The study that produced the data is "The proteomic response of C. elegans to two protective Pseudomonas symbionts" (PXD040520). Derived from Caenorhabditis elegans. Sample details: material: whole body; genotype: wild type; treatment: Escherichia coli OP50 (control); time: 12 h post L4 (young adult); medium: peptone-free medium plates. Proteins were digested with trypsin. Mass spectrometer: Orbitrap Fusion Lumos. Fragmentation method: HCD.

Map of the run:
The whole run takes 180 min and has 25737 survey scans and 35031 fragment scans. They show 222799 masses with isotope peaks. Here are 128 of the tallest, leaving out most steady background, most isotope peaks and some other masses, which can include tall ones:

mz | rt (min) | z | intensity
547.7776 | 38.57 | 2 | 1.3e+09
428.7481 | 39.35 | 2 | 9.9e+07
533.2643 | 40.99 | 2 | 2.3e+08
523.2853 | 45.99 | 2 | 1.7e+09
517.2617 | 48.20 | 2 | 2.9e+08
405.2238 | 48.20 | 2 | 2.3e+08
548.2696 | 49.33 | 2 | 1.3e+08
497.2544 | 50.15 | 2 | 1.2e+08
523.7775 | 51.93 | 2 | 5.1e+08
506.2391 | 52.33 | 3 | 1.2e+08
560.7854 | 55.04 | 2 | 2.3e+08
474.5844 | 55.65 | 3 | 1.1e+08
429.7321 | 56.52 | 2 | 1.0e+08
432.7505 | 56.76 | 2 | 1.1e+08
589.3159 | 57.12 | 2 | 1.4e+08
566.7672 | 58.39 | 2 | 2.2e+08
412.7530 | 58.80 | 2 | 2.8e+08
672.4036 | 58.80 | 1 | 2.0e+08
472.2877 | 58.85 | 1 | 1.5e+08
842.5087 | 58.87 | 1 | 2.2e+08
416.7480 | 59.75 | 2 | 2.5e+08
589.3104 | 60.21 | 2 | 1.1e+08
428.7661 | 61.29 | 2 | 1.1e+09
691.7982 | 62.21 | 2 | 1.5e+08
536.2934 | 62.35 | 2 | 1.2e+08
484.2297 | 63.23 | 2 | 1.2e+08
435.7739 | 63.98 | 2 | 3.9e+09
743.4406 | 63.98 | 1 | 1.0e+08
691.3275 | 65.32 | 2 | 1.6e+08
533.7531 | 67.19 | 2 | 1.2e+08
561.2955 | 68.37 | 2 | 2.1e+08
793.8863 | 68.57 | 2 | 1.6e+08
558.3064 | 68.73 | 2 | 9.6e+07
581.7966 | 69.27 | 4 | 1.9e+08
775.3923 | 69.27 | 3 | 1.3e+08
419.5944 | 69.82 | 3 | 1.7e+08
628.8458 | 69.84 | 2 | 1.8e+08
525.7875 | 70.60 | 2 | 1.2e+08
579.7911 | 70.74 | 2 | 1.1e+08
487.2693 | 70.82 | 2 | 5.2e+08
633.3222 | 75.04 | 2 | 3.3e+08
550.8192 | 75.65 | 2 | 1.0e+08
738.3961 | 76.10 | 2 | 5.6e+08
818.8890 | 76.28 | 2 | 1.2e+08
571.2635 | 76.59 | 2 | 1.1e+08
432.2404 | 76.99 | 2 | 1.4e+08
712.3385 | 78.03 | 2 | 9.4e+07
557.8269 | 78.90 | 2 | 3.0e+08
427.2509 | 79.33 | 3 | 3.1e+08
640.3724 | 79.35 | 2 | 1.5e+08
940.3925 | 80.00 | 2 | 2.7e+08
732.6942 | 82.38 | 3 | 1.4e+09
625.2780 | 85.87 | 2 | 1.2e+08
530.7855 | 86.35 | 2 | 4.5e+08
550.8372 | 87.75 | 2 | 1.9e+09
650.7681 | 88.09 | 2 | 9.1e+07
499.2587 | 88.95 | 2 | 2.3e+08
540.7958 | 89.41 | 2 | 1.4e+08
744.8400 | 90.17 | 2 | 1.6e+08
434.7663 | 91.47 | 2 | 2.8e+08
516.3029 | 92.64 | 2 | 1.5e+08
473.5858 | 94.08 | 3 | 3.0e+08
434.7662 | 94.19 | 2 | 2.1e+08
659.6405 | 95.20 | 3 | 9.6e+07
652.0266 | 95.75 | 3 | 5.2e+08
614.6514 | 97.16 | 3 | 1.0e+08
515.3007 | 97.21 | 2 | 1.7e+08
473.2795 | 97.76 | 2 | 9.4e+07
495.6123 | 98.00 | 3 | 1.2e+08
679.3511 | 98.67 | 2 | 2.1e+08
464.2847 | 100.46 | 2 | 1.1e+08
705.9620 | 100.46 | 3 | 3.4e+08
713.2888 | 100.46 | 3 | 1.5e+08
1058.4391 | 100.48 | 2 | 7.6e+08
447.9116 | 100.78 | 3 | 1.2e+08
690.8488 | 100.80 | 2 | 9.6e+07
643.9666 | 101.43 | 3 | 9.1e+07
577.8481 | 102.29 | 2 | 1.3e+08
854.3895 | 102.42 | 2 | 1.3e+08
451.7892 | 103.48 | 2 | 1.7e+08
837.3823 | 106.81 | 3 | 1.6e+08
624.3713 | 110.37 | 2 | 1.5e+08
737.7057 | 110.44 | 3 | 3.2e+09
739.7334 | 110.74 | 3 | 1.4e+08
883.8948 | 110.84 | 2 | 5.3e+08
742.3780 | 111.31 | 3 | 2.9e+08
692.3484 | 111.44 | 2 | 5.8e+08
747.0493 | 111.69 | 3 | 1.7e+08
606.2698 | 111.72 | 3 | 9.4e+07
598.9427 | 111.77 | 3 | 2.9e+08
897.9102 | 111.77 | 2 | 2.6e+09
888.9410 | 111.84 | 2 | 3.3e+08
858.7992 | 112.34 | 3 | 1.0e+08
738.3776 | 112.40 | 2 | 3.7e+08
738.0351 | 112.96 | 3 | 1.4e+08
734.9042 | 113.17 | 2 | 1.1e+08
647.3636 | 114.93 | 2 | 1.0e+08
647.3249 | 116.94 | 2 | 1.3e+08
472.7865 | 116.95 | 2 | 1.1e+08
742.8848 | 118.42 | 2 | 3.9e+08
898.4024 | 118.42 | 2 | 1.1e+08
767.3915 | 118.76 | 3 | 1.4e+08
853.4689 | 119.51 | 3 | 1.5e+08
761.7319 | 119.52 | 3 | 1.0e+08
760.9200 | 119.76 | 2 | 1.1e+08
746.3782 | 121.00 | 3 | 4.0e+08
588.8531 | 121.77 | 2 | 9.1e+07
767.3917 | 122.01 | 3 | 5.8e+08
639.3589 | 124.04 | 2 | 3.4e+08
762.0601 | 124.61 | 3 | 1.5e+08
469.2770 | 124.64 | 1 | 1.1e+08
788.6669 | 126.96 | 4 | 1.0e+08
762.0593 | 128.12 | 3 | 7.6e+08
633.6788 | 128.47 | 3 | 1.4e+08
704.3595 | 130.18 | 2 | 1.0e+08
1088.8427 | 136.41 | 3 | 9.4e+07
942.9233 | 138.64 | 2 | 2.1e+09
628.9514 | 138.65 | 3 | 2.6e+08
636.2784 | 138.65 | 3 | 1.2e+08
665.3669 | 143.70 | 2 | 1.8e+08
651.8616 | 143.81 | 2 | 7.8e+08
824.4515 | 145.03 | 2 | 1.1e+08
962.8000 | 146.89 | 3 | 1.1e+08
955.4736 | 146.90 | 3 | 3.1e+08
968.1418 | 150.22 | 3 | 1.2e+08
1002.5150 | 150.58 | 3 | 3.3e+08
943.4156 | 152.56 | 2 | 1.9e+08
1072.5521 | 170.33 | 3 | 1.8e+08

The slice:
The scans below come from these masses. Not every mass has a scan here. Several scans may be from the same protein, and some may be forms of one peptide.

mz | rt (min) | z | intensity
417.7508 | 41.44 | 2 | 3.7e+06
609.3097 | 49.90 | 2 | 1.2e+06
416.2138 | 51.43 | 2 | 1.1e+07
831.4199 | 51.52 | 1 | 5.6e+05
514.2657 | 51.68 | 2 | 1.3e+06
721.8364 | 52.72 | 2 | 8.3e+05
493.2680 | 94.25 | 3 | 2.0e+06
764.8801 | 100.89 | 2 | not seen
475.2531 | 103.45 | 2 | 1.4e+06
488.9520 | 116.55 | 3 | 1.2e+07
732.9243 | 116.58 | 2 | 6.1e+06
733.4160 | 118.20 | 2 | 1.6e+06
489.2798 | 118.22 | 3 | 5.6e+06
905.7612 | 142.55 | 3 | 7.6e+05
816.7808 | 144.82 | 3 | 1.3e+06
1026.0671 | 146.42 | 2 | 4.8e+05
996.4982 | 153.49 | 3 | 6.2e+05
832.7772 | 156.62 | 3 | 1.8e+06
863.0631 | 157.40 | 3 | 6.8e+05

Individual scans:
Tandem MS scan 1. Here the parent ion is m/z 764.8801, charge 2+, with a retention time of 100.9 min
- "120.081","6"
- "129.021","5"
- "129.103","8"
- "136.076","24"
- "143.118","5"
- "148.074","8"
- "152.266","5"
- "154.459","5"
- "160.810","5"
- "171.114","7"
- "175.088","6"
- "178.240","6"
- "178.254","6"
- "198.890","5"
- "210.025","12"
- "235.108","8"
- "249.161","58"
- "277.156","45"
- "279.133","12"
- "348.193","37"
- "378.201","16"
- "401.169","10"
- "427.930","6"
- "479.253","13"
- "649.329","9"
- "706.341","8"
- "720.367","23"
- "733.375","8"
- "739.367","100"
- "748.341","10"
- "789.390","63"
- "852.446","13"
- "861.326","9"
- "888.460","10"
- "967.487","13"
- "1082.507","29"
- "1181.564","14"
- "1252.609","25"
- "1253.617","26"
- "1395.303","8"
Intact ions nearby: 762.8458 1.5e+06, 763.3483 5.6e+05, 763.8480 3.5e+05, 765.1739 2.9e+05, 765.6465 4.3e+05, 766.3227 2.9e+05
Peptide call: IYAVDDIPYTSSGK, high
Ions assigned:
mz,ion
129.103,y1-H2O
136.076,Imm-Y
143.118,internal-AV-CO
171.114,internal-AV
235.108,internal-YA
249.161,a2
277.156,b2
348.193,b3
378.201,y4
401.169,internal-AVDD
479.253,y5
739.367,y7
852.446,y8
967.487,y9
1082.507,y10
1181.564,y11
1252.609,y12
1253.617,y12 13C

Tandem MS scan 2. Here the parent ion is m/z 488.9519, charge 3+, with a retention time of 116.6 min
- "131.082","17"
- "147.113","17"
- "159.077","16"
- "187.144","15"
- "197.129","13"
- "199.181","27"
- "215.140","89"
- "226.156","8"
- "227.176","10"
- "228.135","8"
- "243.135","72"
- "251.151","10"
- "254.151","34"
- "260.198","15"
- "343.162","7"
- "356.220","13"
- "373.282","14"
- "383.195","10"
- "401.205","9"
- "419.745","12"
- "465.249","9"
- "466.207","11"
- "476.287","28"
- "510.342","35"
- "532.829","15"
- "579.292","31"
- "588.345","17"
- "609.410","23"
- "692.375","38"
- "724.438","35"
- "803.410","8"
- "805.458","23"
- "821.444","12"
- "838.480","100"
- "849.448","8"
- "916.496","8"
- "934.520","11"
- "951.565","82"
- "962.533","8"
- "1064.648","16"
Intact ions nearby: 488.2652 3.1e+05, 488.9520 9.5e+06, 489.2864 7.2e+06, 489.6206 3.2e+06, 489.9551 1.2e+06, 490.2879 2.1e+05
Peptide call: GTIEILNDVHLIK, high
Ions assigned:
mz,ion
131.082,a2
147.113,y1
159.077,b2
187.144,y3^2
197.129,internal-TI-H2O
199.181,internal-IL-CO
215.140,internal-TI
227.176,internal-IL
228.135,internal-LN
243.135,internal-IE
251.151,internal-HL
254.151,b3-H2O
260.198,y2
343.162,internal-LND
356.220,internal-IEI
373.282,y3
383.195,b4-H2O
401.205,b4
419.745,y7^2
465.249,internal-DVHL
466.207,internal-NDVH
476.287,y8^2
510.342,y4
532.829,y9^2
588.345,y10-H2O^2
609.410,y5
724.438,y6
838.480,y7
951.565,y8
1064.648,y9

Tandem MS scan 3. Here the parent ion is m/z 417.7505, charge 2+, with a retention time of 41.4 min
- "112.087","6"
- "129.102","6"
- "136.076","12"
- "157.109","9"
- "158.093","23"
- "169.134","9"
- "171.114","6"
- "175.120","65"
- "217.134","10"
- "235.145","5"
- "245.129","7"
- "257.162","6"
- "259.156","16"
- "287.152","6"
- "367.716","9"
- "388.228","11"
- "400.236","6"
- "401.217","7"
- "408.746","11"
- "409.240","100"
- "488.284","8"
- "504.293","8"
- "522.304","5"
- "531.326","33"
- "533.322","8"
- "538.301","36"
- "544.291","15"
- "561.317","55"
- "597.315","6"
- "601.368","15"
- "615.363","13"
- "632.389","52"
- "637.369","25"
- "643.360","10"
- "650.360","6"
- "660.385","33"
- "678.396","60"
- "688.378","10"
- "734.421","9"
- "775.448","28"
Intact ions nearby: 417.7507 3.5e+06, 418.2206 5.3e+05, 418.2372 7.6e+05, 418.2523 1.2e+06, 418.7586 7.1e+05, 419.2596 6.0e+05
Peptide call: RFLSGVR, high
Ions assigned:
mz,ion
112.087,Imm-R-NH3
157.109,y1-H2O
158.093,y1-NH3
175.120,y1
257.162,y2-NH3
287.152,b2-NH3
400.236,b3-NH3
401.217,y4-NH3
408.746,precursor-H2O^2
409.240,precursor-NH3^2
504.293,b4
531.326,y5
533.322,a5
544.291,b5-NH3
561.317,b5
632.389,a6
643.360,b6-NH3
660.385,b6
678.396,y6

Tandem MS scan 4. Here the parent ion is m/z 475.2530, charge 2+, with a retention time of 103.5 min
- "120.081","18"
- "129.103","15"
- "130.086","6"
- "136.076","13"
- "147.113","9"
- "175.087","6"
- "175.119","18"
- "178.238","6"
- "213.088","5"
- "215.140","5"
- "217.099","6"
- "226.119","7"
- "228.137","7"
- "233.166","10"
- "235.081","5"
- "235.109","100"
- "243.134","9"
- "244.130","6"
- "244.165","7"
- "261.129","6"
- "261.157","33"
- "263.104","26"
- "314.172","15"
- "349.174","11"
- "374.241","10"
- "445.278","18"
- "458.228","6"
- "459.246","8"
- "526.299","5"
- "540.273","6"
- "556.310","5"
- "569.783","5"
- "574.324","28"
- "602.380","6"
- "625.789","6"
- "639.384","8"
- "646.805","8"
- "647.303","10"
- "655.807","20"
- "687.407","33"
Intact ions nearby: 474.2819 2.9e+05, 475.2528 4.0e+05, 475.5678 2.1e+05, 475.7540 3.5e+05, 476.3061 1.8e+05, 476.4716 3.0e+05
Peptide call: DFLEAINK, high
Ions assigned:
mz,ion
120.081,Imm-F
129.103,y1-H2O
130.086,y1-NH3
147.113,y1
215.140,internal-LE-CO
228.137,internal-IN
235.109,a2
243.134,internal-LE
244.130,y2-NH3
261.157,y2
263.104,b2
314.172,internal-LEA
374.241,y3
445.278,y4
556.310,y5-H2O
574.324,y5
687.407,y6

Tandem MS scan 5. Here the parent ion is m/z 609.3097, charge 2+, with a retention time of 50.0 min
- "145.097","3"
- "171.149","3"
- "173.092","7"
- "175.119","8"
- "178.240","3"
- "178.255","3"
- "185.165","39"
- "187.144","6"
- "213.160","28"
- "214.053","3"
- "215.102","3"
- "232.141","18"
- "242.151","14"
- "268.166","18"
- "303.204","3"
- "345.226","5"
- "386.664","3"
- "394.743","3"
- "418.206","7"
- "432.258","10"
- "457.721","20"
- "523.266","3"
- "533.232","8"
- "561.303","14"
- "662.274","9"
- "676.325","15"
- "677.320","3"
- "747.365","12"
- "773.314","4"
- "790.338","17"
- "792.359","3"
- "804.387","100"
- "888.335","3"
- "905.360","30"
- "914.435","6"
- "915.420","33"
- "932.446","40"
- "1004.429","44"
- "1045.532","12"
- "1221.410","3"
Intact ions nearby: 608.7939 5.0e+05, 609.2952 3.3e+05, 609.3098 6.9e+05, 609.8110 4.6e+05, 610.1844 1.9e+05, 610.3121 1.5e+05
Peptide call: ATIQGADESGLR, high
Ions assigned:
mz,ion
145.097,a2
173.092,b2
175.119,y1
242.151,internal-IQ
268.166,b3-H2O
345.226,y3
432.258,y4
457.721,y9-H2O^2
523.266,y10^2
561.303,y5
676.325,y6
747.365,y7
804.387,y8
914.435,y9-H2O
915.420,y9-NH3
932.446,y9
1045.532,y10

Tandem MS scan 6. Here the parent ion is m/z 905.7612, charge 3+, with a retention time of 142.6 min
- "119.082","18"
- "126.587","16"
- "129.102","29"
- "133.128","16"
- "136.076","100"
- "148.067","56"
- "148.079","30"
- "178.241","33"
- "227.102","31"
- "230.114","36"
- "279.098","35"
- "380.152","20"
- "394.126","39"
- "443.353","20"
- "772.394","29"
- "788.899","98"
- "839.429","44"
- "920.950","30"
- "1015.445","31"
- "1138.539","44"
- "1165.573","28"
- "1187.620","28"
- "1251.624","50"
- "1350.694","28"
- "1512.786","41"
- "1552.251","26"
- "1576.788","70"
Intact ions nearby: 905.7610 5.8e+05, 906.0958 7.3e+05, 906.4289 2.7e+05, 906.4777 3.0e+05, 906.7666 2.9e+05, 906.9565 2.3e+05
Peptide call: (pyro)-QVYDDGTLYTPEVLDM(ox)TTEELRK, fairly high
Ions assigned:
mz,ion
129.102,y1-H2O
136.076,Imm-Y
227.102,internal-PE
279.098,internal-YD
394.126,internal-YDD
788.899,y13^2
839.429,y14^2
920.950,y15^2
1138.539,y9
1187.620,y10-CH4SO
1251.624,y10
1350.694,y11
1512.786,y13-CH4SO
1576.788,y13

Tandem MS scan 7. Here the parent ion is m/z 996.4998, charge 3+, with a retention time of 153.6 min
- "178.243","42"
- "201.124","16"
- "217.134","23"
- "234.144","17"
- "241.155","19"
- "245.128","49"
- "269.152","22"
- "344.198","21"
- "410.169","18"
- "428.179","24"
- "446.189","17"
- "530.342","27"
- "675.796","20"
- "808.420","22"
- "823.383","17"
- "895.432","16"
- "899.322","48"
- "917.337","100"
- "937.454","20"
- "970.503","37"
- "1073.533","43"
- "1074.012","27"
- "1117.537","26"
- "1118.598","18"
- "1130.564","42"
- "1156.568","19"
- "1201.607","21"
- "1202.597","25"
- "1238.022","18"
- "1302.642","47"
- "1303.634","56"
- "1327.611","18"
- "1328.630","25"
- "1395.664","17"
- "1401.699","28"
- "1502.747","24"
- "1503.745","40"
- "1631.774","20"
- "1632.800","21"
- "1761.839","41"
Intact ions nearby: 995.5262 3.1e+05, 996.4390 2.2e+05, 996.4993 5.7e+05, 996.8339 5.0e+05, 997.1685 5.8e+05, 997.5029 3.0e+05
Peptide call: GTATDIAVLNASIEETVTEYTYDNLRK, fairly high
Ions assigned:
mz,ion
428.179,b5-H2O
446.189,b5
530.342,y4
808.420,y6
937.454,y15^2
1073.533,y18^2
1201.607,y9
1302.642,y10
1303.634,y10 13C
1401.699,y11
1502.747,y12
1503.745,y12 13C
1631.774,y13

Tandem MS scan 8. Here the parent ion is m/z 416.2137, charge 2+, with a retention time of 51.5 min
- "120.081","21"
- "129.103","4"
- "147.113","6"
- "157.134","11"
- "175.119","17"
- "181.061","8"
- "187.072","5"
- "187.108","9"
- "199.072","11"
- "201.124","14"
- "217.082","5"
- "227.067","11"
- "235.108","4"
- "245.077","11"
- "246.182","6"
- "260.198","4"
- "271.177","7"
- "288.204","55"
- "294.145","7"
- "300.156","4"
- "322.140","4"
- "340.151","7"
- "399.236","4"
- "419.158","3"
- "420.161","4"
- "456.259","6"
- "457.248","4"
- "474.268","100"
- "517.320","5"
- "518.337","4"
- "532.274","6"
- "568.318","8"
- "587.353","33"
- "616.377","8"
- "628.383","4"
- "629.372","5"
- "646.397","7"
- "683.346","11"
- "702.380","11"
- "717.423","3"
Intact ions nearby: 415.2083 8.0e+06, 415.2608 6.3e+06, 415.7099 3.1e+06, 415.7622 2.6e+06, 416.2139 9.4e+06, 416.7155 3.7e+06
Peptide call: EDLGEIR, fairly high
Ions assigned:
mz,ion
175.119,y1
187.072,internal-GE
217.082,a2
227.067,b2-H2O
245.077,b2
271.177,y2-NH3
288.204,y2
300.156,internal-LGE
340.151,b3-H2O
399.236,y3-H2O
456.259,y4-H2O
474.268,y4
587.353,y5
702.380,y6

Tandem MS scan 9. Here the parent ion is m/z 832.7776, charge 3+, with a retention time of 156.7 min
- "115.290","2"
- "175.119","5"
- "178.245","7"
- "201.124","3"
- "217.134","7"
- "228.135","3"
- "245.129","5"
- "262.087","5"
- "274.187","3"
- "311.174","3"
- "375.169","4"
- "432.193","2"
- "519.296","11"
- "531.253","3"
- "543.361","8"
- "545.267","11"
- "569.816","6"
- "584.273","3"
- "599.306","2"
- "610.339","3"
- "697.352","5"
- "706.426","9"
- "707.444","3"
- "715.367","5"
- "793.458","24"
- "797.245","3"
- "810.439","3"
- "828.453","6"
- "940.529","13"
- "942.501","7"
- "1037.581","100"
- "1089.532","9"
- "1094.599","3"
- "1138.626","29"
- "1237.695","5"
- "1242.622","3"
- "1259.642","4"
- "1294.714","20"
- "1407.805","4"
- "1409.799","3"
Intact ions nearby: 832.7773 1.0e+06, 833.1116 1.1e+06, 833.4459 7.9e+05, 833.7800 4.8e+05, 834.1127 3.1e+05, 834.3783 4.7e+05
Peptide call: VGASESALLNM(ox)LGVTPFSYGLVVR, high
Ions assigned:
mz,ion
175.119,y1
201.124,internal-VT
217.134,internal-PF-CO
228.135,b3
245.129,internal-PF
262.087,internal-NM(ox)
274.187,y2
375.169,internal-LNM(ox)
432.193,internal-NM(ox)LG
519.296,y9^2
543.361,y5
569.816,y10^2
584.273,b7-H2O
610.339,y11-H2O^2
697.352,b8-H2O
706.426,y6
715.367,b8
793.458,y7
810.439,b9-H2O
828.453,b9
940.529,y8
942.501,b10
1037.581,y9
1089.532,b11
1138.626,y10
1237.695,y11
1242.622,b13-NH3
1259.642,b13
1294.714,y12
1407.805,y13

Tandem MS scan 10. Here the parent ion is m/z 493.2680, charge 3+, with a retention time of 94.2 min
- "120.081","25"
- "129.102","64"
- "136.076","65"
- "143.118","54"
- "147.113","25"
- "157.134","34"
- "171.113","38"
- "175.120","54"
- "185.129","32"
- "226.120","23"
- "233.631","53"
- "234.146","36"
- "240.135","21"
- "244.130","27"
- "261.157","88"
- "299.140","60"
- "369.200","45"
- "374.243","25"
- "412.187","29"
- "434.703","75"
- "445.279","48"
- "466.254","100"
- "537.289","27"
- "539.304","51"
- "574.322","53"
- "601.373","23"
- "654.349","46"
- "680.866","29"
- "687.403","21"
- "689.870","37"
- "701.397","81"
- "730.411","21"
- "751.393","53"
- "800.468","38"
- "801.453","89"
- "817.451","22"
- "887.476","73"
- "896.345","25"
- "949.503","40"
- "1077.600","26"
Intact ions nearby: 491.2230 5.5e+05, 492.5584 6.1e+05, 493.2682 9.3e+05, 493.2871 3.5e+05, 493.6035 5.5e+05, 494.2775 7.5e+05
Relative to scan 4, this peptide measures about 528.29 Da heavier. The peaks in common include scan 4's y1, y2, y3, y4, y5 and y6.
Peptide call: VATEKDFLEAINK, high
Ions assigned:
mz,ion
120.081,Imm-F
129.102,y1-H2O
143.118,a2
147.113,y1
157.134,internal-AI-CO
171.113,b2
185.129,internal-AI
244.130,y2-NH3
261.157,y2
374.243,y3
445.279,y4
466.254,y8-H2O^2
539.304,y9^2
574.322,y5
654.349,y11^2
680.866,y12-H2O^2
687.403,y6
689.870,y12^2
817.451,y7-NH3
949.503,y8
1077.600,y9

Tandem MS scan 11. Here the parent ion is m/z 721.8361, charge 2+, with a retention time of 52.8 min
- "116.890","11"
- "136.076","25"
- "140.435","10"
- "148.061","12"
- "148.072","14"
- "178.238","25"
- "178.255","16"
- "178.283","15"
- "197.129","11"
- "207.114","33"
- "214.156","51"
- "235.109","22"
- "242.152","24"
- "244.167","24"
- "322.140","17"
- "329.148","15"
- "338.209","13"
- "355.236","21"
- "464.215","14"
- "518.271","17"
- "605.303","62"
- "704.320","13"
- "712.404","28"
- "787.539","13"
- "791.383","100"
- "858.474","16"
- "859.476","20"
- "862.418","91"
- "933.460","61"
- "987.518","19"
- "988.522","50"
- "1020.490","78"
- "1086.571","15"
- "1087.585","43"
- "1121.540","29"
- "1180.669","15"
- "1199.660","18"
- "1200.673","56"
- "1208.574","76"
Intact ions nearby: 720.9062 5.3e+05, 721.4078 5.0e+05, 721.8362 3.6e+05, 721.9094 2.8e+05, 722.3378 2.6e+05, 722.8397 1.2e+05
Peptide call: YASTSAAWSGTGQR, high
Ions assigned:
mz,ion
136.076,Imm-Y
207.114,a2
235.109,b2
322.140,b3
518.271,y5
605.303,y6
791.383,y7
862.418,y8
933.460,y9
1020.490,y10
1121.540,y11
1208.574,y12

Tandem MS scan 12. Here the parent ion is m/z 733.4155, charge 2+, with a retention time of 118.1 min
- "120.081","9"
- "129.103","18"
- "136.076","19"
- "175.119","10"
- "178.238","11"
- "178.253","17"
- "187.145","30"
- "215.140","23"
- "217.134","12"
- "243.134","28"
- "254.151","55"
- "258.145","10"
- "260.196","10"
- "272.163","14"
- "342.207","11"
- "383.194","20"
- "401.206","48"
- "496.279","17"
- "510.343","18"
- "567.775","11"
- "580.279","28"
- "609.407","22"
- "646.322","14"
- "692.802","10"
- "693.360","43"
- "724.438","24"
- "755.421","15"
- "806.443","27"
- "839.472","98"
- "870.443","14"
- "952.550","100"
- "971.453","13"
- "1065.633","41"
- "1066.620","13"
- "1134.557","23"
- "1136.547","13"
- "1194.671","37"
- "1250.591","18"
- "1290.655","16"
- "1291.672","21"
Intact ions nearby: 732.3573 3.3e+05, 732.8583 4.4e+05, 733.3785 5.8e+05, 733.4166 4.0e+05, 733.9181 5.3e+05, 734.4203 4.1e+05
Compared with scan 2, this peptide measures about 0.98 Da heavier. The peaks in common include scan 2's b4, y2, y4, y5 and y6. Moved by the same mass: scan 2's y7 to 839.472, y8 to 952.550, y9 to 1065.633.
Peptide call: GTIEILN(deam)DVHLIK, high
Ions assigned:
mz,ion
129.103,y1-H2O
187.145,internal-TI-CO
215.140,internal-TI
243.134,internal-IE
254.151,b3-H2O
260.196,y2
272.163,b3
383.194,b4-H2O
401.206,b4
496.279,b5-H2O
510.343,y4
609.407,y5
724.438,y6
839.472,y7
952.550,y8
1065.633,y9
1194.671,y10

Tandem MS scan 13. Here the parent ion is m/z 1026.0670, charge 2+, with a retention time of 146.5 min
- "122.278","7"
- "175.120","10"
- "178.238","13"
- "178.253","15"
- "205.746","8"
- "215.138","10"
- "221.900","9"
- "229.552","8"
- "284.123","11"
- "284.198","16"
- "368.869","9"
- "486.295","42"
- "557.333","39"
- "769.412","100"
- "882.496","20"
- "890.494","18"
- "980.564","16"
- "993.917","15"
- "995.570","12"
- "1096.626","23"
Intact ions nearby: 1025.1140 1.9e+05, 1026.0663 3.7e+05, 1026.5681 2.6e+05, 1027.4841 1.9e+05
Peptide call: LLGIDENTVTLLPDAPIEK, fairly high
Ions assigned:
mz,ion
215.138,internal-TL
284.123,internal-PDA
284.198,b3
486.295,y4
557.333,y5
769.412,y7
882.496,y8
995.570,y9
1096.626,y10

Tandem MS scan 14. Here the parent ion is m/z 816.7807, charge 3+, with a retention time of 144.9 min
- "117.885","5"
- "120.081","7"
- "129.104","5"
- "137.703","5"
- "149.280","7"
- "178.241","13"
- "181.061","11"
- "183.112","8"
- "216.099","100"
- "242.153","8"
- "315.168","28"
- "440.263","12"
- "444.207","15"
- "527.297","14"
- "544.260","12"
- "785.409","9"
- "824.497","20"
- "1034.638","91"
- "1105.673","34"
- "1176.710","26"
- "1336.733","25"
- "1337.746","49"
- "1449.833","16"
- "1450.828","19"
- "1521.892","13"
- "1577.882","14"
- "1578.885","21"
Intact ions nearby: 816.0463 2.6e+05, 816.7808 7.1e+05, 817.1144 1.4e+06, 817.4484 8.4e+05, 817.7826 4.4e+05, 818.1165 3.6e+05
Peptide call: SQVESGGLIGAIC(cam)AAPIALLSHGVK, high
Ions assigned:
mz,ion
129.104,y1-H2O
216.099,b2
315.168,b3
440.263,y4
444.207,b4
527.297,y5
824.497,y8
1034.638,y10
1105.673,y11
1176.710,y12
1336.733,y13
1449.833,y14
1450.828,y14 13C
1577.882,y16
1578.885,y16 13C

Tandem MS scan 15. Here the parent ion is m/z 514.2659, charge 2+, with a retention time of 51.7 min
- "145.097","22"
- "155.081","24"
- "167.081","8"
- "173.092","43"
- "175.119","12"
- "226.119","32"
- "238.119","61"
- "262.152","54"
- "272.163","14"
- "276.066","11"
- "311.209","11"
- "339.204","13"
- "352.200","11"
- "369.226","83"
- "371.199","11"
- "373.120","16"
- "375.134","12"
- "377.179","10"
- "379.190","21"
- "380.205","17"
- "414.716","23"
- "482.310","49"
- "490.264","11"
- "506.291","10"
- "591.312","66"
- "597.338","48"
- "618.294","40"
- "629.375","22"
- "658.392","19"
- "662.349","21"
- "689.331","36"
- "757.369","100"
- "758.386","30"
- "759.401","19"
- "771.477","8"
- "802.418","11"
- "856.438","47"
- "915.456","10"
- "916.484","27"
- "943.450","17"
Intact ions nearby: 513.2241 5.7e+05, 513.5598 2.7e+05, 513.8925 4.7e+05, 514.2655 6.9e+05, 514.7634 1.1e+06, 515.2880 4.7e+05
Peptide call: (+26)-AGAIAPC(cam)DVK, very low
Ions assigned:
mz,ion
155.081,b2
226.119,b3
311.209,a4
339.204,b4
618.294,y5
689.331,y6
802.418,y7

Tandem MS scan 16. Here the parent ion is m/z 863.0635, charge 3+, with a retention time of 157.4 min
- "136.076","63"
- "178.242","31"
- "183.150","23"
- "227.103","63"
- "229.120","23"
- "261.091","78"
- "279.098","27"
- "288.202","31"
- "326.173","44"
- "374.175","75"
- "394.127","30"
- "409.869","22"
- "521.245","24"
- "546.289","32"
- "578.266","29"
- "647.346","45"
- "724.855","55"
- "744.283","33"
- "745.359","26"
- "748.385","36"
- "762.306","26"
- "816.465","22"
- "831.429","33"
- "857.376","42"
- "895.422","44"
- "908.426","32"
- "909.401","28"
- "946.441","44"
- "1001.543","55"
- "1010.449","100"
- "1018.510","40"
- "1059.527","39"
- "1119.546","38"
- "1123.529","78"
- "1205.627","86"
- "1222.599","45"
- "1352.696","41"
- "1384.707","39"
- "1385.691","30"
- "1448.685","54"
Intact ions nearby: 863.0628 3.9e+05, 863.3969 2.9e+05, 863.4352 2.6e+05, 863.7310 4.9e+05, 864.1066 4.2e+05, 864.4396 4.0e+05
Relative to scan 6, the neutral mass is about 128.09 Da lighter. Shifted by that mass, divided by the ion's charge: scan 6's y9 to 1010.449 (y8 here), y10 to 1123.529 (y9 here), y11 to 1222.599 (y10 here), y13 to 1448.685 (y12 here), y13^2 to 724.855 (y12^2 here).
Peptide call: (pyro)-QVYDDGTLYTPEVLDM(ox)TTEELR, high
Ions assigned:
mz,ion
136.076,Imm-Y
227.103,internal-PE
229.120,internal-EV
279.098,internal-YD
288.202,y2
326.173,internal-PEV
374.175,b3
394.127,internal-YDD
546.289,y4
647.346,y5
724.855,y12^2
744.283,b7-H2O
748.385,y6
762.306,b7
857.376,precursor-NH3^3
895.422,y7
1010.449,y8
1123.529,y9
1222.599,y10
1384.707,y12-CH4SO
1448.685,y12

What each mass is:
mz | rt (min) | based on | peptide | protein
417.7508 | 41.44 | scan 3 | RFLSGVR | rplp-0
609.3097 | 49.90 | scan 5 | ATIQGADESGLR | Thioredoxin domain-containing protein (Q9N357)
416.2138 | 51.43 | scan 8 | EDLGEIR | rplp-0 (or a close relative)
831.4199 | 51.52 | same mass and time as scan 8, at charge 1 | EDLGEIR | rplp-0 (or a close relative)
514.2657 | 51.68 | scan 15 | (+26)-AGAIAPC(cam)DVK (only a guess) | rplp-0, if the peptide is right
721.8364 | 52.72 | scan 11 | YASTSAAWSGTGQR | Thioredoxin domain-containing protein (Q9N357)
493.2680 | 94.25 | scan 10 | VATEKDFLEAINK | rpt-1
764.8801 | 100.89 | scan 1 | IYAVDDIPYTSSGK | sur-5
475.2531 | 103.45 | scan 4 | DFLEAINK | rpt-1
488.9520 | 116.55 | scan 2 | GTIEILNDVHLIK | rplp-0
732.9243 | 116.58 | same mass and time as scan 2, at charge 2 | GTIEILNDVHLIK | rplp-0
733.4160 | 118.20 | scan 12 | GTIEILN(deam)DVHLIK | rplp-0
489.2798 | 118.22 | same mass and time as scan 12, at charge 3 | GTIEILN(deam)DVHLIK | rplp-0
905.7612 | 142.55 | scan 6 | (pyro)-QVYDDGTLYTPEVLDM(ox)TTEELRK | rplp-0
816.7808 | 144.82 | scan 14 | SQVESGGLIGAIC(cam)AAPIALLSHGVK | djr-1.1
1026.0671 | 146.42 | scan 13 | LLGIDENTVTLLPDAPIEK | glh-4
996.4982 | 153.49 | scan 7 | GTATDIAVLNASIEETVTEYTYDNLRK | sur-5
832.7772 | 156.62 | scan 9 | VGASESALLNM(ox)LGVTPFSYGLVVR | rplp-0
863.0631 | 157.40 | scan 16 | (pyro)-QVYDDGTLYTPEVLDM(ox)TTEELR | rplp-0

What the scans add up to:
- Scans 1 and 7: 2 peptides of Acetoacetyl-CoA synthetase (sur-5, Q21166). These scans cover residues 138-164 and 652-665 of its 700 residues.
- Scans 2, 3, 6, 8, 9, 12 and 16: 6 peptides of Large ribosomal subunit protein uL10 (rplp-0, Q93572). These scans cover residues 93-99, 150-162 and 167-220 of its 312 residues. 1 of the peptides could also come from a close relative. Scan 15 may belong here too.
- Scans 4 and 10: 2 peptides of 26S proteasome regulatory subunit 7 (rpt-1, Q18787). These scans cover residues 405-417 of its 435 residues.
- Scans 5 and 11: 2 peptides of Thioredoxin domain-containing protein (CELE_Y55F3AR.2, Q9N357). These scans cover residues 88-99 and 105-118 of its 254 residues.